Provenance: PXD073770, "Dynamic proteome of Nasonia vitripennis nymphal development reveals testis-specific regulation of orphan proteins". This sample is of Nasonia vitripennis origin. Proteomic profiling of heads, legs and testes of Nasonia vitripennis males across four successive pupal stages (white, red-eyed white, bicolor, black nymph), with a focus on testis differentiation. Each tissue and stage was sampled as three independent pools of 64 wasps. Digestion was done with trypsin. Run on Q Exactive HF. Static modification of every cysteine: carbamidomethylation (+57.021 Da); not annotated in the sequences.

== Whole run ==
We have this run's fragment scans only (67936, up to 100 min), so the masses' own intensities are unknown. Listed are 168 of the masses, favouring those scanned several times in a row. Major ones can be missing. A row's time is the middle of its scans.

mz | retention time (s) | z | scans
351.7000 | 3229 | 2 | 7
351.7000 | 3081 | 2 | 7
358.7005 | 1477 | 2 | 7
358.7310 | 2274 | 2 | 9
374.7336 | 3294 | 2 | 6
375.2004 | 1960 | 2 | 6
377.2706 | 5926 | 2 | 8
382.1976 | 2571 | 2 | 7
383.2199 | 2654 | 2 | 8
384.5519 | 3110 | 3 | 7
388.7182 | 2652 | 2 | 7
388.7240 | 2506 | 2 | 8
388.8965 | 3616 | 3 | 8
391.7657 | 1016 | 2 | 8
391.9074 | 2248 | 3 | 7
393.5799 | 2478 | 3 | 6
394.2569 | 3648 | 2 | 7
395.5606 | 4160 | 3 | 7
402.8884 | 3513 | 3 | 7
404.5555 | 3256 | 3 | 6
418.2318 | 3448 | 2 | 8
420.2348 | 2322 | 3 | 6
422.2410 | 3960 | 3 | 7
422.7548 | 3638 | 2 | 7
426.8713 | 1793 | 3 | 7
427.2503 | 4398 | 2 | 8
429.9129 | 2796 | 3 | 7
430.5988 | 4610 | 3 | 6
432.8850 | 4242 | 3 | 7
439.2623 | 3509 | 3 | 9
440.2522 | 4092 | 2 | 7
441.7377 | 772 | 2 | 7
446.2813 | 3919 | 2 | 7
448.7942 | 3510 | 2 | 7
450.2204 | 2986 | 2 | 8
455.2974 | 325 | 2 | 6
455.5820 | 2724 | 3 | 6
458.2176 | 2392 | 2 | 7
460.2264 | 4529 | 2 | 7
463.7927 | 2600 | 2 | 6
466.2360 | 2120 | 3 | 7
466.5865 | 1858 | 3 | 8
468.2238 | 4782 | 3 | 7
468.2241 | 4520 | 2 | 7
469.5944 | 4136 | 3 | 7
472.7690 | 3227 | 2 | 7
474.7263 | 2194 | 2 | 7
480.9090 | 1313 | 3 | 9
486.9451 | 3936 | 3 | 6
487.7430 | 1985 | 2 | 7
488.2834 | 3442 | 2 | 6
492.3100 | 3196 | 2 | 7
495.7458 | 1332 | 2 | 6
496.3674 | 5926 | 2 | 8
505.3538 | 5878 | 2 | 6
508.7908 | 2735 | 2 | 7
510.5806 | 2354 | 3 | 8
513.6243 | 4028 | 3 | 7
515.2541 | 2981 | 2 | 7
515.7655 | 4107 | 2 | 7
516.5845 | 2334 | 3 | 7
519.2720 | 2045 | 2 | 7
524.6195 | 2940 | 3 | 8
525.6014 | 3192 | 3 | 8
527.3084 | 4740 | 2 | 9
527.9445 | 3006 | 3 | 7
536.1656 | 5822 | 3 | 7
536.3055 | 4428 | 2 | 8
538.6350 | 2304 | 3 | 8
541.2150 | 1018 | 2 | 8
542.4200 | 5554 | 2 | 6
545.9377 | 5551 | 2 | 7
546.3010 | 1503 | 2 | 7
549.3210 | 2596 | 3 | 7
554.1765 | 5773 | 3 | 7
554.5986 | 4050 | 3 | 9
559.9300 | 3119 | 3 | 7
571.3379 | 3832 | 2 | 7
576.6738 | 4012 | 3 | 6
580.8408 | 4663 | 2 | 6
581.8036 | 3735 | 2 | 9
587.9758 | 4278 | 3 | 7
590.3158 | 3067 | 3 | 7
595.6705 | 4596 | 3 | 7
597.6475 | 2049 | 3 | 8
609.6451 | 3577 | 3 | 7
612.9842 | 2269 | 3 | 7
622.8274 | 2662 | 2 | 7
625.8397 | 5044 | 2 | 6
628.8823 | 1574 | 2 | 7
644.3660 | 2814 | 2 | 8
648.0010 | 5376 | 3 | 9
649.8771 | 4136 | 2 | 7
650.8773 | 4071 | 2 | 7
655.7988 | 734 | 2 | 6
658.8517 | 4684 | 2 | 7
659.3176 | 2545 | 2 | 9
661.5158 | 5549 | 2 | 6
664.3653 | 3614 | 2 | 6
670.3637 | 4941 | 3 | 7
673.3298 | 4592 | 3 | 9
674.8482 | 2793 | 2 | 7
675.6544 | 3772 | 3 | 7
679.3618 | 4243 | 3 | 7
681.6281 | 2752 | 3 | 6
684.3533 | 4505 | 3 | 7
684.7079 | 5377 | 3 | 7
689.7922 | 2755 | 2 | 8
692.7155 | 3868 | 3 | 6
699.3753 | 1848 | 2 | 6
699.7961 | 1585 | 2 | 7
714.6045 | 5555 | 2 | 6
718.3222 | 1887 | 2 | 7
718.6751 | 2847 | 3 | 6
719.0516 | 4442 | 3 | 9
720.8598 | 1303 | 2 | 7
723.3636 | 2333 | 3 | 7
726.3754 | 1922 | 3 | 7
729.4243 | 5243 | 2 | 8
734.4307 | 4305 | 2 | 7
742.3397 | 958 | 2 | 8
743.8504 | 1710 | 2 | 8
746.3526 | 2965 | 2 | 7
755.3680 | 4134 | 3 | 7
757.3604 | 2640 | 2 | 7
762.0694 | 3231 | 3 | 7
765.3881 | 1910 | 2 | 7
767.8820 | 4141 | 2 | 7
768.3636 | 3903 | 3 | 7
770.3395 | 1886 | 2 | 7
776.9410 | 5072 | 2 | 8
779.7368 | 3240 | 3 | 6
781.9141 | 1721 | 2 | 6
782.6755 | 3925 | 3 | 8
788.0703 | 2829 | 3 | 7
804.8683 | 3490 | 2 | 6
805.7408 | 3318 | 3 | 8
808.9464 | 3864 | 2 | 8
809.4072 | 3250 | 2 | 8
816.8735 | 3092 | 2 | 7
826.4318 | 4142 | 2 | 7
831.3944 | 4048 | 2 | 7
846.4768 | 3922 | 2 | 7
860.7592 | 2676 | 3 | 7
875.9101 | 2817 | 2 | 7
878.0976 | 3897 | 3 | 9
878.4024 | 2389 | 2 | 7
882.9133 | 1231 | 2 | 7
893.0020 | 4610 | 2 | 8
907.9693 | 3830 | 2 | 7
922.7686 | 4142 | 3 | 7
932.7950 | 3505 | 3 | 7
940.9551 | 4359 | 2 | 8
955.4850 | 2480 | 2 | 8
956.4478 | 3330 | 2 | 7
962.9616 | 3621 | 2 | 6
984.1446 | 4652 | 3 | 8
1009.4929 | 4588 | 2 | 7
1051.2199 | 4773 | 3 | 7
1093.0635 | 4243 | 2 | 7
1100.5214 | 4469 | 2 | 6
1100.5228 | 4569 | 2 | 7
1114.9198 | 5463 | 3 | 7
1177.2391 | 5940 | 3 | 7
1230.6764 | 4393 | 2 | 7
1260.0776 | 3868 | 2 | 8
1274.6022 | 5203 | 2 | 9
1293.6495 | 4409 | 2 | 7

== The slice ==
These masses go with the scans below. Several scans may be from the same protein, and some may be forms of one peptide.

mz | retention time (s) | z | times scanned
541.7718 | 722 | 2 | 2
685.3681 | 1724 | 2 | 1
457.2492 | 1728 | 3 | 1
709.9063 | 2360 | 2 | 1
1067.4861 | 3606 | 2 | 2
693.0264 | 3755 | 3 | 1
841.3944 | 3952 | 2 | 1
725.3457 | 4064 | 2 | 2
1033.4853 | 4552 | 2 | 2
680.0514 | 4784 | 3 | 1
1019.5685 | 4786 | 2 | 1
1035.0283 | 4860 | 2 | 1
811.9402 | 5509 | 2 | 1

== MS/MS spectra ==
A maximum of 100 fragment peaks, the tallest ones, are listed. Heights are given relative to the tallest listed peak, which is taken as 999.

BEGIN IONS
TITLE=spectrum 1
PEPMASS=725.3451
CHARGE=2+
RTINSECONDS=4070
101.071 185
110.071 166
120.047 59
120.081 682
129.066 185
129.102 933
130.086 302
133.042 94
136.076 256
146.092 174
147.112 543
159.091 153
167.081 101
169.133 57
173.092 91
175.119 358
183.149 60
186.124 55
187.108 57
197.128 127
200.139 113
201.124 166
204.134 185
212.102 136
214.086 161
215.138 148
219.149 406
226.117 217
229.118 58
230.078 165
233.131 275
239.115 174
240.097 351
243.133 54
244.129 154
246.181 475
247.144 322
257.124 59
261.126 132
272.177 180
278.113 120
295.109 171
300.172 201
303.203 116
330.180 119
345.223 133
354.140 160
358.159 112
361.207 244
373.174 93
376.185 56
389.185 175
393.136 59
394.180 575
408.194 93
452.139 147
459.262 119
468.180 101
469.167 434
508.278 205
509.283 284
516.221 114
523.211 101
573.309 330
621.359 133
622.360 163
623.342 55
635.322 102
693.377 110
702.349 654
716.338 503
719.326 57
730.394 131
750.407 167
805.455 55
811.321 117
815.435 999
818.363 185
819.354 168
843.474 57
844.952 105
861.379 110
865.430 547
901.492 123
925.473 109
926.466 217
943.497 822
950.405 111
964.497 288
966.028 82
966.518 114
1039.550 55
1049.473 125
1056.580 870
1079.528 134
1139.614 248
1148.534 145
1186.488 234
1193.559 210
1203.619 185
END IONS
Candidate peptides:
1. QQNDVDELFDVK (prob. 0.99)
Source protein: Coatomer subunit epsilon (100113719, A0A7M7LJG4)
Annotated peaks: {"101.071": "a1", "120.081": "imm F", "129.102": "y1-H2O", "130.086": "y1-NH3", "147.112": "y1", "239.115": "b2-H2O", "240.097": "b2-NH3", "246.181": "y2", "257.124": "b2", "354.140": "b3-NH3", "358.159": "int. DEL", "361.207": "y3", "376.185": "int. LFD", "468.180": "b4-H2O", "469.167": "b4-NH3", "508.278": "y4", "621.359": "y5", "716.338": "precursor-H2O++", "750.407": "y6", "811.321": "b7-H2O", "865.430": "y7", "964.497": "y8", "1079.528": "y9", "1186.488": "b10-H2O", "1193.559": "y10"}
Further peaks fit a co-eluting peptide: VFM[Oxidation]LQLENNGLR (2+), giving y1 175.119, b2 247.144, y3 345.223, b3 394.180, y5 573.309, b5 635.322, y6 702.349, y7 815.435, y8 943.497, y9 1056.580, y10 1203.619

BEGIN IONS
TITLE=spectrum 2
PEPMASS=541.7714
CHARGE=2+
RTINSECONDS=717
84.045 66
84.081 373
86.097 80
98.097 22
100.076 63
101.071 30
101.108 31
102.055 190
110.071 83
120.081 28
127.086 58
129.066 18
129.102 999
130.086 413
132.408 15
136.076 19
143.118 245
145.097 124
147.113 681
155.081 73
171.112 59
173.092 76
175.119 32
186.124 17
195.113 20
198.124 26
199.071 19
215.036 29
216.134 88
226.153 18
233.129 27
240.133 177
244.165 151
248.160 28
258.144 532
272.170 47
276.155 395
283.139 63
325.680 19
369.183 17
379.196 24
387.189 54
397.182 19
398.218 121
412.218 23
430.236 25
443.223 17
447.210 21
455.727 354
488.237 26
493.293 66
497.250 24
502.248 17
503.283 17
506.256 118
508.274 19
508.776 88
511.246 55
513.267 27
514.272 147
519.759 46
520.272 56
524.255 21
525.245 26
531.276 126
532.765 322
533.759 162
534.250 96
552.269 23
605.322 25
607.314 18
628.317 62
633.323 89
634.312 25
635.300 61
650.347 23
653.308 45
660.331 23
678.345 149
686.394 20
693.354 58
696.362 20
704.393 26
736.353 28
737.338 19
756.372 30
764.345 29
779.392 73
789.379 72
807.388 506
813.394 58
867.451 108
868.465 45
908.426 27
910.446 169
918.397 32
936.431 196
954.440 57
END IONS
Candidate peptides:
1. KRDMFEEK (prob. 0.45)
2. KRDMEFEK (prob. 0.30)
Annotated peaks (top candidate): {"84.045": "imm E-H2O", "84.081": "imm K-NH3", "101.108": "a1", "102.055": "imm E", "120.081": "imm F", "129.102": "y1-H2O", "130.086": "y1-NH3", "147.113": "y1", "258.144": "y2-H2O", "276.155": "y2", "387.189": "y3-H2O", "503.283": "a4", "513.267": "b4-H2O", "531.276": "b4", "532.765": "precursor-H2O++", "552.269": "y4", "650.347": "a5", "660.331": "b5-H2O", "678.345": "b5", "779.392": "a6", "789.379": "b6-H2O", "807.388": "b6", "936.431": "b7", "954.440": "y7"}

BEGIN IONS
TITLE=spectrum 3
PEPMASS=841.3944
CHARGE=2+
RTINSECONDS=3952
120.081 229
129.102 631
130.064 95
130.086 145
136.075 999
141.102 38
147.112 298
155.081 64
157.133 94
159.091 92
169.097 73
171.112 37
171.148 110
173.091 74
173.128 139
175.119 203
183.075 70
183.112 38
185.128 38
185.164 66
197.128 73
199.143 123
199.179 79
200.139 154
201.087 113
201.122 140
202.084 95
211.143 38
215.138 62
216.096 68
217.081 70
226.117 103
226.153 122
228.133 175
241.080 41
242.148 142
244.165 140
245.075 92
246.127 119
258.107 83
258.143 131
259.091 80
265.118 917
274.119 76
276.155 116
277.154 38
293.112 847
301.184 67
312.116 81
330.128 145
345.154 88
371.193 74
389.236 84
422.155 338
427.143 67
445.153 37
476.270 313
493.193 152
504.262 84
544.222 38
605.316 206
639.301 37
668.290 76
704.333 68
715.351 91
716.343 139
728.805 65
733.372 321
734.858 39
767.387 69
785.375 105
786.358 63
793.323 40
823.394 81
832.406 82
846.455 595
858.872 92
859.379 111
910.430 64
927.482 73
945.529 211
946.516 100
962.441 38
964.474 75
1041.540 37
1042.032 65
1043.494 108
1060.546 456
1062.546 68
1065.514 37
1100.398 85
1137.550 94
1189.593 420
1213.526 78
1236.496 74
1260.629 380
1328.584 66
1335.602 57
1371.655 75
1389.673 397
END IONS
Candidate peptides:
1. YEEAEDVLQESLEK (prob. 0.99)
Source protein: Coatomer subunit epsilon (100113719, A0A7M7LJG4)
Annotated peaks: {"129.102": "y1-H2O", "130.086": "y1-NH3", "136.075": "imm Y", "147.112": "y1", "173.091": "int. EA-CO", "173.128": "int. SL-CO", "183.075": "int. EA-H2O", "183.112": "int. SL-H2O", "201.087": "int. EA", "201.122": "int. SL", "217.081": "int. ES", "241.080": "int. EE-H2O", "242.148": "int. LQ", "245.075": "int. ED", "258.107": "int. QE", "258.143": "y2-H2O", "259.091": "int. EE", "265.118": "a2", "276.155": "y2", "293.112": "b2", "312.116": "int. EEA-H2O", "330.128": "int. EEA", "371.193": "int. LQE", "389.236": "y3", "422.155": "b3", "445.153": "int. EAED", "476.270": "y4", "493.193": "b4", "605.316": "y5", "716.343": "y6-NH3", "733.372": "y6", "846.455": "y7", "945.529": "y8", "1060.546": "y9", "1189.593": "y10", "1260.629": "y11", "1371.655": "y12-H2O", "1389.673": "y12"}

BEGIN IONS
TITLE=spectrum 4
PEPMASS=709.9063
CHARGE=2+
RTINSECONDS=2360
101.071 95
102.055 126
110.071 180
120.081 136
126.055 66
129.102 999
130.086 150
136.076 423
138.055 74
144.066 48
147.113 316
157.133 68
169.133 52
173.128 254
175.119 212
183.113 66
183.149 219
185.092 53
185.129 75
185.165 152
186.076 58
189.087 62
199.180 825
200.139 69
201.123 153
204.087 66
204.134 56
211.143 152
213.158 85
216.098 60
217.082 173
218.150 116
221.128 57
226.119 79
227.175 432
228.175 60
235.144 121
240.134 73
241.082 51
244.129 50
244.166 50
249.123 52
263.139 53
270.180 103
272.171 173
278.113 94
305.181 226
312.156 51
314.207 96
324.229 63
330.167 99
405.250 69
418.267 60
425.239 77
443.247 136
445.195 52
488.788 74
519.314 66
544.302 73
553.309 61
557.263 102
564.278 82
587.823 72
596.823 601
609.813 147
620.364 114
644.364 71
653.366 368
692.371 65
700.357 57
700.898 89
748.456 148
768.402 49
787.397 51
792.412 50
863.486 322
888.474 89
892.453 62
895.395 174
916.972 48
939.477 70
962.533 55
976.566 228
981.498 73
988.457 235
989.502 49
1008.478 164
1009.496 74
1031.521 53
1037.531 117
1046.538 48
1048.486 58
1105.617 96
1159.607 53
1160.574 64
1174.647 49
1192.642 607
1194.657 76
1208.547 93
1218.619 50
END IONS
Candidate peptides:
1. ILSEIDKTTISAK (prob. 0.99)
Source protein: Coatomer subunit epsilon (100113719, A0A7M7LJG4)
Annotated peaks: {"102.055": "imm E", "129.102": "y1-H2O", "130.086": "y1-NH3", "147.113": "y1", "189.087": "int. SE-CO", "199.180": "a2", "200.139": "y2-H2O", "201.123": "y2-NH3", "217.082": "int. SE", "218.150": "y2", "227.175": "b2", "244.129": "int. DK", "305.181": "y3", "312.156": "int. LSE-H2O", "314.207": "b3", "330.167": "int. LSE", "418.267": "y4", "425.239": "b4-H2O", "443.247": "b4", "445.195": "int. SEID", "488.788": "y9++", "519.314": "y5", "544.302": "y10-H2O++", "553.309": "y10++", "587.823": "y11-H2O++", "596.823": "y11++", "620.364": "y6", "644.364": "y12-H2O++", "653.366": "y12++", "700.898": "precursor-H2O++", "748.456": "y7", "863.486": "y8", "976.566": "y9", "1105.617": "y10", "1192.642": "y11"}

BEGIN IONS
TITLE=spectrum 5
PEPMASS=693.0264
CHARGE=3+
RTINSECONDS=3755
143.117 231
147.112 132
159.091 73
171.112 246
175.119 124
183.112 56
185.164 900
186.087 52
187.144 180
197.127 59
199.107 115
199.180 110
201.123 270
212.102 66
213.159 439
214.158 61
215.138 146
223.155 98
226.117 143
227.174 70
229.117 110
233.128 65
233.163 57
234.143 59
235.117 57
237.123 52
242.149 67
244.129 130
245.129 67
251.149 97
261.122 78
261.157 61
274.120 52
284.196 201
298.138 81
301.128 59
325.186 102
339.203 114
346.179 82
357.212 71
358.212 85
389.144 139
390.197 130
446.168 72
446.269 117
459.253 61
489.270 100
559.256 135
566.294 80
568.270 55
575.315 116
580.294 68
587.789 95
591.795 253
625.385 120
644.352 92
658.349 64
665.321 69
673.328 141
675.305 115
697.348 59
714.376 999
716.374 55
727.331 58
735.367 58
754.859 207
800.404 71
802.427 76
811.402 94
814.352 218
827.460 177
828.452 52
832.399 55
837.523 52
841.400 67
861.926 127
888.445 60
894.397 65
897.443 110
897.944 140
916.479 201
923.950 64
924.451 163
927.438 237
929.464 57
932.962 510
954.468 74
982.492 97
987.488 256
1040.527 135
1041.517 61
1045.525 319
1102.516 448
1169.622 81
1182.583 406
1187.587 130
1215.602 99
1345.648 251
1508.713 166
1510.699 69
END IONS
Candidate peptides:
1. IVAATIYYHENNLESALR (prob. 0.99)
Source protein: Coatomer subunit epsilon (100113719, A0A7M7LJG4)
Annotated peaks: {"175.119": "y1", "185.164": "a2", "213.159": "b2", "226.117": "int. AAT-H2O", "242.149": "int. VAA", "244.129": "int. AAT", "284.196": "b3", "357.212": "int. AATI", "446.269": "y4", "575.315": "y5", "591.795": "y10++", "673.328": "y11++", "754.859": "y12++", "811.402": "y13++", "861.926": "y14++", "888.445": "y15-H2O++", "897.443": "y15++", "897.944": "y15++ M+1", "916.479": "y8", "923.950": "y16-H2O++", "924.451": "y16-NH3++", "932.962": "y16++", "982.492": "y17++", "1045.525": "y9", "1182.583": "y10", "1345.648": "y11", "1508.713": "y12"}
Further peaks fit a co-eluting peptide: TPFLLSNTDYSK (2+), giving y1 147.112, b2 199.107, y2 234.143, y7 814.352, y8 927.438, y9 1040.527, y10 1187.587

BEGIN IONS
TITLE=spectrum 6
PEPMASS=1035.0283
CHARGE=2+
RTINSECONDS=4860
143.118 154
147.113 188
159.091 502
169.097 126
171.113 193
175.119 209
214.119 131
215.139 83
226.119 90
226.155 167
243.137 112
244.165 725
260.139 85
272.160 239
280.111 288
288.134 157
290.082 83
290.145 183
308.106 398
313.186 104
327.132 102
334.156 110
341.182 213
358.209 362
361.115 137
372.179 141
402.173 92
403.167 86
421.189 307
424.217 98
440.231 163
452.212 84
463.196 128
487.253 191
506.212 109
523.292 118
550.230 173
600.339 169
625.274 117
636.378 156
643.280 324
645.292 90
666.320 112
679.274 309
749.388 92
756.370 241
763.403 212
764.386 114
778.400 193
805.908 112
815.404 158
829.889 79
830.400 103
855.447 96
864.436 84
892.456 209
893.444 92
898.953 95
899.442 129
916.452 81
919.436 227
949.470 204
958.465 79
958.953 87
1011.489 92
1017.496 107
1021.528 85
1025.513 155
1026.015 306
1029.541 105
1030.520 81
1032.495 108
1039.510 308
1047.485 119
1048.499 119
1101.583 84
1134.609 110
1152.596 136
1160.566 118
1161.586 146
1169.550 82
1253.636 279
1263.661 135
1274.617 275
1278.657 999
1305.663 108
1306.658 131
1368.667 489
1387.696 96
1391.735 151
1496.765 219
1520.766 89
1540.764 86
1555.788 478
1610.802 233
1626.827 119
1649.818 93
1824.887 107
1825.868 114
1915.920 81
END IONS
Candidate peptides:
1. GITWNKDTLFEYLENPK as its M+1 isotope (prob. 0.90)
Annotated peaks: {"143.118": "a2", "147.113": "y1", "159.091": "imm W", "171.113": "b2", "226.155": "y2-H2O", "244.165": "y2", "272.160": "b3", "341.182": "y3-NH3", "358.209": "y3", "440.231": "b4-H2O", "487.253": "y4", "600.339": "y5", "763.403": "y6", "805.908": "y13++", "815.404": "b7", "892.456": "y7", "898.953": "y14++", "916.452": "b8", "949.470": "y15++", "1025.513": "precursor-H2O++", "1026.015": "precursor-NH3++", "1029.541": "b9", "1039.510": "y8", "1152.596": "y9", "1253.636": "y10", "1305.663": "b11", "1306.658": "b11 M+1", "1368.667": "y11", "1496.765": "y12", "1610.802": "y13", "1824.887": "b15"}
Further peaks fit a co-eluting peptide: CFIEEIPDETTVIVNYK (2+), giving b2 308.106, b3 421.189, y3 424.217, y4 523.292, b4 550.230, b5 679.274, y11 1278.657, y12 1391.735, y14 1649.818

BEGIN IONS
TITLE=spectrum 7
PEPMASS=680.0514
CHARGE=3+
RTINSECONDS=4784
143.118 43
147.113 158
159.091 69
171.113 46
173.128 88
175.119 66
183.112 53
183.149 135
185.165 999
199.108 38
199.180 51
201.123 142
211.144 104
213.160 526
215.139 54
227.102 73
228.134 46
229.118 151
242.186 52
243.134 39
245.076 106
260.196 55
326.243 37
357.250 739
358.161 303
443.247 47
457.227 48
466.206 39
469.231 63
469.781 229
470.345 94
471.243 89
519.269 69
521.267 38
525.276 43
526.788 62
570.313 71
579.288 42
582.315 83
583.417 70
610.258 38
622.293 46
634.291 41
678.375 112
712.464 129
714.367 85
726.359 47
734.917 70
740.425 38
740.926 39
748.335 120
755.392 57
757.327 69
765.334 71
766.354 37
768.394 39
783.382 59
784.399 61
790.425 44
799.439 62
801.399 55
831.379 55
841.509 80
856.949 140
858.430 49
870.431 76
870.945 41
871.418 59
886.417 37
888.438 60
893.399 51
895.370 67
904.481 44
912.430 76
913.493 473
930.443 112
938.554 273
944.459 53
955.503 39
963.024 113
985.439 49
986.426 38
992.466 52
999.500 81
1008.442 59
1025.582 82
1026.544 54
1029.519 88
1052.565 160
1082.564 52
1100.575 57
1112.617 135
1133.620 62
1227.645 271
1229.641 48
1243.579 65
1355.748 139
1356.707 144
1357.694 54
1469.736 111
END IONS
Candidate peptides:
1. IVLDEIKDSSPEELLPLK (prob. 0.99)
Source protein: Coatomer subunit epsilon (100113719, A0A7M7LJG4)
Annotated peaks: {"147.113": "y1", "183.149": "int. LP-CO", "185.165": "a2", "199.108": "int. PE-CO", "201.123": "int. LD-CO", "211.144": "int. LP", "213.160": "b2", "215.139": "int. EI-CO", "227.102": "int. PE", "229.118": "int. LD", "242.186": "y2-H2O", "243.134": "int. EI", "245.076": "int. DE", "260.196": "y2", "326.243": "b3", "357.250": "y3", "358.161": "int. LDE", "457.227": "int. VLDE", "469.231": "int. PEEL", "469.781": "y8++", "471.243": "int. LDEI", "570.313": "b5", "582.315": "int. PEELL", "583.417": "y5", "678.375": "y12++", "712.464": "y6", "734.917": "y13++", "790.425": "y14-H2O++", "799.439": "y14++", "841.509": "y7", "856.949": "y15++", "904.481": "y16-H2O++", "913.493": "y16++", "938.554": "y8", "963.024": "y17++", "1025.582": "y9", "1082.564": "b10-H2O", "1100.575": "b10", "1112.617": "y10", "1227.645": "y11", "1355.748": "y12"}

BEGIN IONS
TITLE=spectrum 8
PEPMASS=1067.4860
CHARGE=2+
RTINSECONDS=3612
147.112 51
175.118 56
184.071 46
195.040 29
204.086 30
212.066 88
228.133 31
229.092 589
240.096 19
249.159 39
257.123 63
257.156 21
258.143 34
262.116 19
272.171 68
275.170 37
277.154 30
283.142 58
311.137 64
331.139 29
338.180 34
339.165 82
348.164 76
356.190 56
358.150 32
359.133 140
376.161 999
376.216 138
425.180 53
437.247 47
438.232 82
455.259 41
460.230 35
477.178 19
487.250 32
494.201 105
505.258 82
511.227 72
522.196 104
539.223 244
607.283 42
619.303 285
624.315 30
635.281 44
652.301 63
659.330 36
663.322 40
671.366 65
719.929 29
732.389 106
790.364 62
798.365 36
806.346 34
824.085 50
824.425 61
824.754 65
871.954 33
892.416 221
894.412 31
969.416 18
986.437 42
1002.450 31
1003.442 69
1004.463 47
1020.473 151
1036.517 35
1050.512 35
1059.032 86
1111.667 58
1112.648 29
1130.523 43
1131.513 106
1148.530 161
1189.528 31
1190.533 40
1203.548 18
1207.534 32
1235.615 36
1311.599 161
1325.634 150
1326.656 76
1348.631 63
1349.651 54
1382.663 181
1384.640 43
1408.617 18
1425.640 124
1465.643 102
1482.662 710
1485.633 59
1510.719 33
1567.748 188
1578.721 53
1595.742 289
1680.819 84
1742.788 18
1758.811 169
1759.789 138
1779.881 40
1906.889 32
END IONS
Candidate peptides:
1. NNFYIGNYQQCINETQK (prob. 0.99)
Source protein: Coatomer subunit epsilon (100113719, A0A7M7LJG4)
Annotated peaks: {"147.112": "y1", "212.066": "b2-NH3", "228.133": "int. IN", "229.092": "b2", "249.159": "int. YI-CO", "257.123": "int. QQ", "258.143": "y2-NH3", "262.116": "int. NF", "275.170": "y2", "277.154": "int. YI", "283.142": "int. FY-CO", "311.137": "int. FY", "348.164": "a3", "358.150": "b3-H2O", "359.133": "b3-NH3", "376.161": "b3", "376.216": "y3", "425.180": "int. NFY", "487.250": "y4-H2O", "505.258": "y4", "511.227": "a4", "522.196": "b4-NH3", "539.223": "b4", "619.303": "y5", "624.315": "a5", "635.281": "b5-NH3", "652.301": "b5", "732.389": "y6", "798.365": "y13++", "806.346": "b7-NH3", "892.416": "y7", "969.416": "b8-NH3", "986.437": "b8", "1002.450": "y8-H2O", "1003.442": "y8-NH3", "1020.473": "y8", "1130.523": "y9-H2O", "1131.513": "y9-NH3", "1148.530": "y9", "1311.599": "y10", "1408.617": "y11-NH3", "1425.640": "y11", "1465.643": "y12-NH3", "1482.662": "y12", "1578.721": "y13-NH3", "1595.742": "y13", "1758.811": "y14"}

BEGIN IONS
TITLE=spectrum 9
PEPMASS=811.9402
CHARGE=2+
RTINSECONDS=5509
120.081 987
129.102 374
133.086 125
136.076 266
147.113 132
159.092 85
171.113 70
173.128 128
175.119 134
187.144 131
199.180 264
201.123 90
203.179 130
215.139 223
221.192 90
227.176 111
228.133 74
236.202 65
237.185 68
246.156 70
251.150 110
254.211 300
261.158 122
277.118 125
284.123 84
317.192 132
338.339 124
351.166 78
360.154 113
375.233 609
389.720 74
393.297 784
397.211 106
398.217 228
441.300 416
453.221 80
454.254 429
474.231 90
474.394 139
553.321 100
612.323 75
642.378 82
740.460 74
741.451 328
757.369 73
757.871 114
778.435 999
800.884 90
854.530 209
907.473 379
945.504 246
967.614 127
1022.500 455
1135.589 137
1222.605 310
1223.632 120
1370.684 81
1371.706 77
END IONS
Candidate peptides: no peptide assigned

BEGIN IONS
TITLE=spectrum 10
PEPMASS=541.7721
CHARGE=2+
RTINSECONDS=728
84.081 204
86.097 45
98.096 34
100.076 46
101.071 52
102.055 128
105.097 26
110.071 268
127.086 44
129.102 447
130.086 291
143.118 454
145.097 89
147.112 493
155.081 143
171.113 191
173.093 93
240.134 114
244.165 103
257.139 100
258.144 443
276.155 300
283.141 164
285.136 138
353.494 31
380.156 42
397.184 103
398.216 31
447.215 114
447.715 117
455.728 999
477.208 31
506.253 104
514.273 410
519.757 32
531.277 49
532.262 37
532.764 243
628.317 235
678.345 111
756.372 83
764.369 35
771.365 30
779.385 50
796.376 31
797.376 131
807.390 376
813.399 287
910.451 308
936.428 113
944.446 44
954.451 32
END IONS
Candidate peptides:
1. KRDMEFEK (prob. 0.90)
Source protein: Dynein beta chain, ciliary (A0A7M7H569)
Annotated peaks: {"84.081": "imm K-NH3", "102.055": "imm E", "129.102": "y1-H2O", "130.086": "y1-NH3", "147.112": "y1", "257.139": "b4-H2O++", "258.144": "y2-H2O", "276.155": "y2", "531.277": "b4", "532.764": "precursor-H2O++", "807.390": "b6", "936.428": "b7", "954.451": "y7"}
Further peaks fit a co-eluting peptide: AVPGQNPNQR (2+), giving b2 171.113, y4 514.273, y5 628.317, y7 813.399, y8 910.451

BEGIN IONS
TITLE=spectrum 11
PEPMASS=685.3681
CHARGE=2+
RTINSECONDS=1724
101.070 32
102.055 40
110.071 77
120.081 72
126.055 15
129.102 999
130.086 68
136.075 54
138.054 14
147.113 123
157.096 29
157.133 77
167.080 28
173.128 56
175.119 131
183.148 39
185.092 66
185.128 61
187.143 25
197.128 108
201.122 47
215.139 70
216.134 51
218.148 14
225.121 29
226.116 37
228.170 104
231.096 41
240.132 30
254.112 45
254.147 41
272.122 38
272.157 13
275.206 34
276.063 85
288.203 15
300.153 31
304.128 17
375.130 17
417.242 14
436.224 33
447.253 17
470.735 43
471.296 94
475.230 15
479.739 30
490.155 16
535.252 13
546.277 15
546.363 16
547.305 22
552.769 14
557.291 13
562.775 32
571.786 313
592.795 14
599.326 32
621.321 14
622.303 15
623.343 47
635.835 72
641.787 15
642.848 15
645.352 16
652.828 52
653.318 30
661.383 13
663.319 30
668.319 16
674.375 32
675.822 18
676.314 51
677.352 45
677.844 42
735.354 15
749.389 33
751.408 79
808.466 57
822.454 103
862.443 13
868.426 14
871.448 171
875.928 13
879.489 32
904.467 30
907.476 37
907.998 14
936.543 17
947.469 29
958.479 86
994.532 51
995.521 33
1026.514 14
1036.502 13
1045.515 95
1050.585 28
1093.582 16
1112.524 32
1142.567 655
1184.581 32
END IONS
Candidate peptides:
1. VKPSSPEVELER (prob. 0.99)
Source protein: Coatomer subunit epsilon (100113719, A0A7M7LJG4)
Annotated peaks: {"102.055": "imm E", "175.119": "y1", "228.170": "b2", "254.112": "int. PSS-H2O", "272.122": "int. PSS", "417.242": "y3", "436.224": "y7++", "470.735": "y8-H2O++", "479.739": "y8++", "562.775": "y10-H2O++", "571.786": "y10++", "635.835": "y11++", "645.352": "y5", "871.448": "y7", "958.479": "y8", "1045.515": "y9", "1142.567": "y10"}

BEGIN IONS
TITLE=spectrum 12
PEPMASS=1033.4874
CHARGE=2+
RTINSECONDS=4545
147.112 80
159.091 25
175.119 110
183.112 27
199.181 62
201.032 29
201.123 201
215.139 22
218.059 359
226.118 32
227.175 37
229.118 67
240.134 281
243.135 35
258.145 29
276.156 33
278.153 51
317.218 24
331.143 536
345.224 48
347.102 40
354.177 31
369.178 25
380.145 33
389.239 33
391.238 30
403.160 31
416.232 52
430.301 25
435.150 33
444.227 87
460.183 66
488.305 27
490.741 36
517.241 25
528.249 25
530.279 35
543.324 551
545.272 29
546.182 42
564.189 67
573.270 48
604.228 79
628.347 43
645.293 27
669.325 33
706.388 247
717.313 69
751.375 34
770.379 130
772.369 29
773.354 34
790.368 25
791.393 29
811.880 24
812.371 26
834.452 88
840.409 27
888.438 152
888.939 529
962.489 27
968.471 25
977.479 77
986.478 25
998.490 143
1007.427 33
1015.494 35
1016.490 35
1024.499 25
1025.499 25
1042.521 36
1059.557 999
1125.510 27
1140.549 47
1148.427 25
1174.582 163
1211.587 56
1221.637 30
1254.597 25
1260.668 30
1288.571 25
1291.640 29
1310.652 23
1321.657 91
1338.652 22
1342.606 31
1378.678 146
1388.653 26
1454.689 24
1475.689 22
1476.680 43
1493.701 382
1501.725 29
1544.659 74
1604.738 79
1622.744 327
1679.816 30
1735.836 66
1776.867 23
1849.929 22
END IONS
Candidate peptides: not identified

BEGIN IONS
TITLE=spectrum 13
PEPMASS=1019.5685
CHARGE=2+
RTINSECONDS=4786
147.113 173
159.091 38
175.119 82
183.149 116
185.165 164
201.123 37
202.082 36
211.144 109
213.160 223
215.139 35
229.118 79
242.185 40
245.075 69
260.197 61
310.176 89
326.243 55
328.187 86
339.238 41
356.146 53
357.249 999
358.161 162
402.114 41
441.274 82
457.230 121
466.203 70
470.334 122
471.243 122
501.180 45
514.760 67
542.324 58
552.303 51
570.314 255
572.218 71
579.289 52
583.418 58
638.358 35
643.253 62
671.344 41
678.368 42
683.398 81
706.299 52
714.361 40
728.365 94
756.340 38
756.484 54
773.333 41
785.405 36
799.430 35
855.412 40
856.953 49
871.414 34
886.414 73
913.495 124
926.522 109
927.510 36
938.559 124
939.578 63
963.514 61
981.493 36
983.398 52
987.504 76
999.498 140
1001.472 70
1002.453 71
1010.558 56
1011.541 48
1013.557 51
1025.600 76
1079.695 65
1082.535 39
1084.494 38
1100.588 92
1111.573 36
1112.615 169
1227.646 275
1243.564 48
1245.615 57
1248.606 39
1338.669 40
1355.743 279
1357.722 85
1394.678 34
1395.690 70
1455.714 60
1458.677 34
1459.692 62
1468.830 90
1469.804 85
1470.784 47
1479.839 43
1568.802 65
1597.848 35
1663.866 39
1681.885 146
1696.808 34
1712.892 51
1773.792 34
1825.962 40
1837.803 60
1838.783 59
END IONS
The same neutral mass as scan 7, at another charge and at about the same time. The peaks in common include that scan's y9, y10, y11, y12, y12++, y14++, y15++ and y16++.
Candidate peptides:
1. IVLDEIKDSSPEELLPLK (prob. 0.99)
Source protein: Coatomer subunit epsilon (100113719, A0A7M7LJG4)
Annotated peaks: {"147.113": "y1", "183.149": "int. LP-CO", "185.165": "a2", "201.123": "int. LD-CO", "211.144": "int. LP", "213.160": "b2", "229.118": "int. LD", "242.185": "y2-H2O", "245.075": "int. DE", "260.197": "y2", "326.243": "b3", "328.187": "int. VLD", "339.238": "y3-H2O", "356.146": "int. PEE", "357.249": "y3", "358.161": "int. LDE", "441.274": "b4", "457.230": "int. VLDE", "470.334": "y4", "471.243": "int. LDEI", "552.303": "b5-H2O", "570.314": "b5", "583.418": "y5", "678.368": "y12++", "683.398": "b6", "728.365": "b13++", "799.430": "y14++", "856.953": "y15++", "913.495": "y16++", "926.522": "b8", "938.559": "y8", "1010.558": "precursor-H2O++", "1013.557": "b9", "1025.600": "y9", "1100.588": "b10", "1112.615": "y10", "1227.646": "y11", "1355.743": "y12", "1455.714": "b13", "1468.830": "y13", "1568.802": "b14", "1597.848": "y14", "1663.866": "b15-H2O", "1681.885": "b15", "1712.892": "y15", "1825.962": "y16"}

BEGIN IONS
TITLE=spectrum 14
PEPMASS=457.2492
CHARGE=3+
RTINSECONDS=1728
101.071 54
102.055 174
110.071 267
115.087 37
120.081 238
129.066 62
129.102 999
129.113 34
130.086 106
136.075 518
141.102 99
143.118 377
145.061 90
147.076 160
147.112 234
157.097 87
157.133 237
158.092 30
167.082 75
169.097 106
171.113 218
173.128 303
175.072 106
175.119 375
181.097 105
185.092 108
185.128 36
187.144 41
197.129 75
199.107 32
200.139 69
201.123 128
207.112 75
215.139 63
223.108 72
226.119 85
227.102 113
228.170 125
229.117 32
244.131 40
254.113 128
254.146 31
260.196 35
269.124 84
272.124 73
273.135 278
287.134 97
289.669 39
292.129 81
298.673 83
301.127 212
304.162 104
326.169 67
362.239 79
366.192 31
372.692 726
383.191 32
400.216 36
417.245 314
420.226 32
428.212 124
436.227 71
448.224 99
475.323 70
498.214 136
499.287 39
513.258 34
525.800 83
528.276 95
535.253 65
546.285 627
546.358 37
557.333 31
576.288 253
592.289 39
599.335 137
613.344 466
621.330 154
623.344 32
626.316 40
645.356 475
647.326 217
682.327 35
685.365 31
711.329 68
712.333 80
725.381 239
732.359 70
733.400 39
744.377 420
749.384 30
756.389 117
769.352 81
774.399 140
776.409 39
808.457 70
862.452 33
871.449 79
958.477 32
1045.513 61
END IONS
The same neutral mass as scan 11, at another charge and at about the same time. The peaks in common include that scan's b2, y1, y3, y5, y7, y7++, y8 and y9.
Candidate peptides:
1. VKPSSPEVELER (prob. 0.99)
Source protein: Coatomer subunit epsilon (100113719, A0A7M7LJG4)
Annotated peaks: {"102.055": "imm E", "129.113": "imm R", "158.092": "y1-NH3", "175.119": "y1", "228.170": "b2", "254.113": "int. PSS-H2O", "272.124": "int. PSS", "287.134": "y2-NH3", "289.669": "b6-H2O++", "298.673": "b6++", "304.162": "y2", "326.169": "int. PEV", "400.216": "y3-NH3", "417.245": "y3", "436.227": "y7++", "498.214": "int. PSSPE", "499.287": "b5", "528.276": "y4-H2O", "546.285": "y4", "645.356": "y5", "685.365": "precursor++", "725.381": "b7", "756.389": "y6-H2O", "774.399": "y6", "871.449": "y7", "958.477": "y8", "1045.513": "y9"}

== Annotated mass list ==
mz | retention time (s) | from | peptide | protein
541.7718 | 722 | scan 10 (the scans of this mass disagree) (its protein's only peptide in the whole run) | KRDMEFEK | Dynein beta chain, ciliary (A0A7M7H569) (rests on one peptide)
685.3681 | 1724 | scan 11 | VKPSSPEVELER | Coatomer subunit epsilon (A0A7M7LJG4)
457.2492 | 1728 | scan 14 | VKPSSPEVELER | Coatomer subunit epsilon (A0A7M7LJG4)
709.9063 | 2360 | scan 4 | ILSEIDKTTISAK | Coatomer subunit epsilon (A0A7M7LJG4)
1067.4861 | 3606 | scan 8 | NNFYIGNYQQCINETQK | Coatomer subunit epsilon (A0A7M7LJG4)
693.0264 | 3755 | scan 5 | IVAATIYYHENNLESALR | Coatomer subunit epsilon (A0A7M7LJG4)
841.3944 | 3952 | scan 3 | YEEAEDVLQESLEK | Coatomer subunit epsilon (A0A7M7LJG4)
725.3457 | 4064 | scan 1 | QQNDVDELFDVK | Coatomer subunit epsilon (A0A7M7LJG4)
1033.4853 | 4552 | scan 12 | unlabelled | -
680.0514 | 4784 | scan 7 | IVLDEIKDSSPEELLPLK | Coatomer subunit epsilon (A0A7M7LJG4)
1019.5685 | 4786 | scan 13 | IVLDEIKDSSPEELLPLK | Coatomer subunit epsilon (A0A7M7LJG4)
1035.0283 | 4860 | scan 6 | GITWNKDTLFEYLENPK as its M+1 isotope | -
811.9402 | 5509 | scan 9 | unlabelled | -

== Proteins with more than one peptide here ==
- Scans 1, 3, 4, 5, 7, 8, 11, 13 and 14: 7 peptides of Coatomer subunit epsilon (100113719, A0A7M7LJG4). These scans cover residues 4-44, 60-77, 92-104, 112-129 and 223-236 of its 301 residues.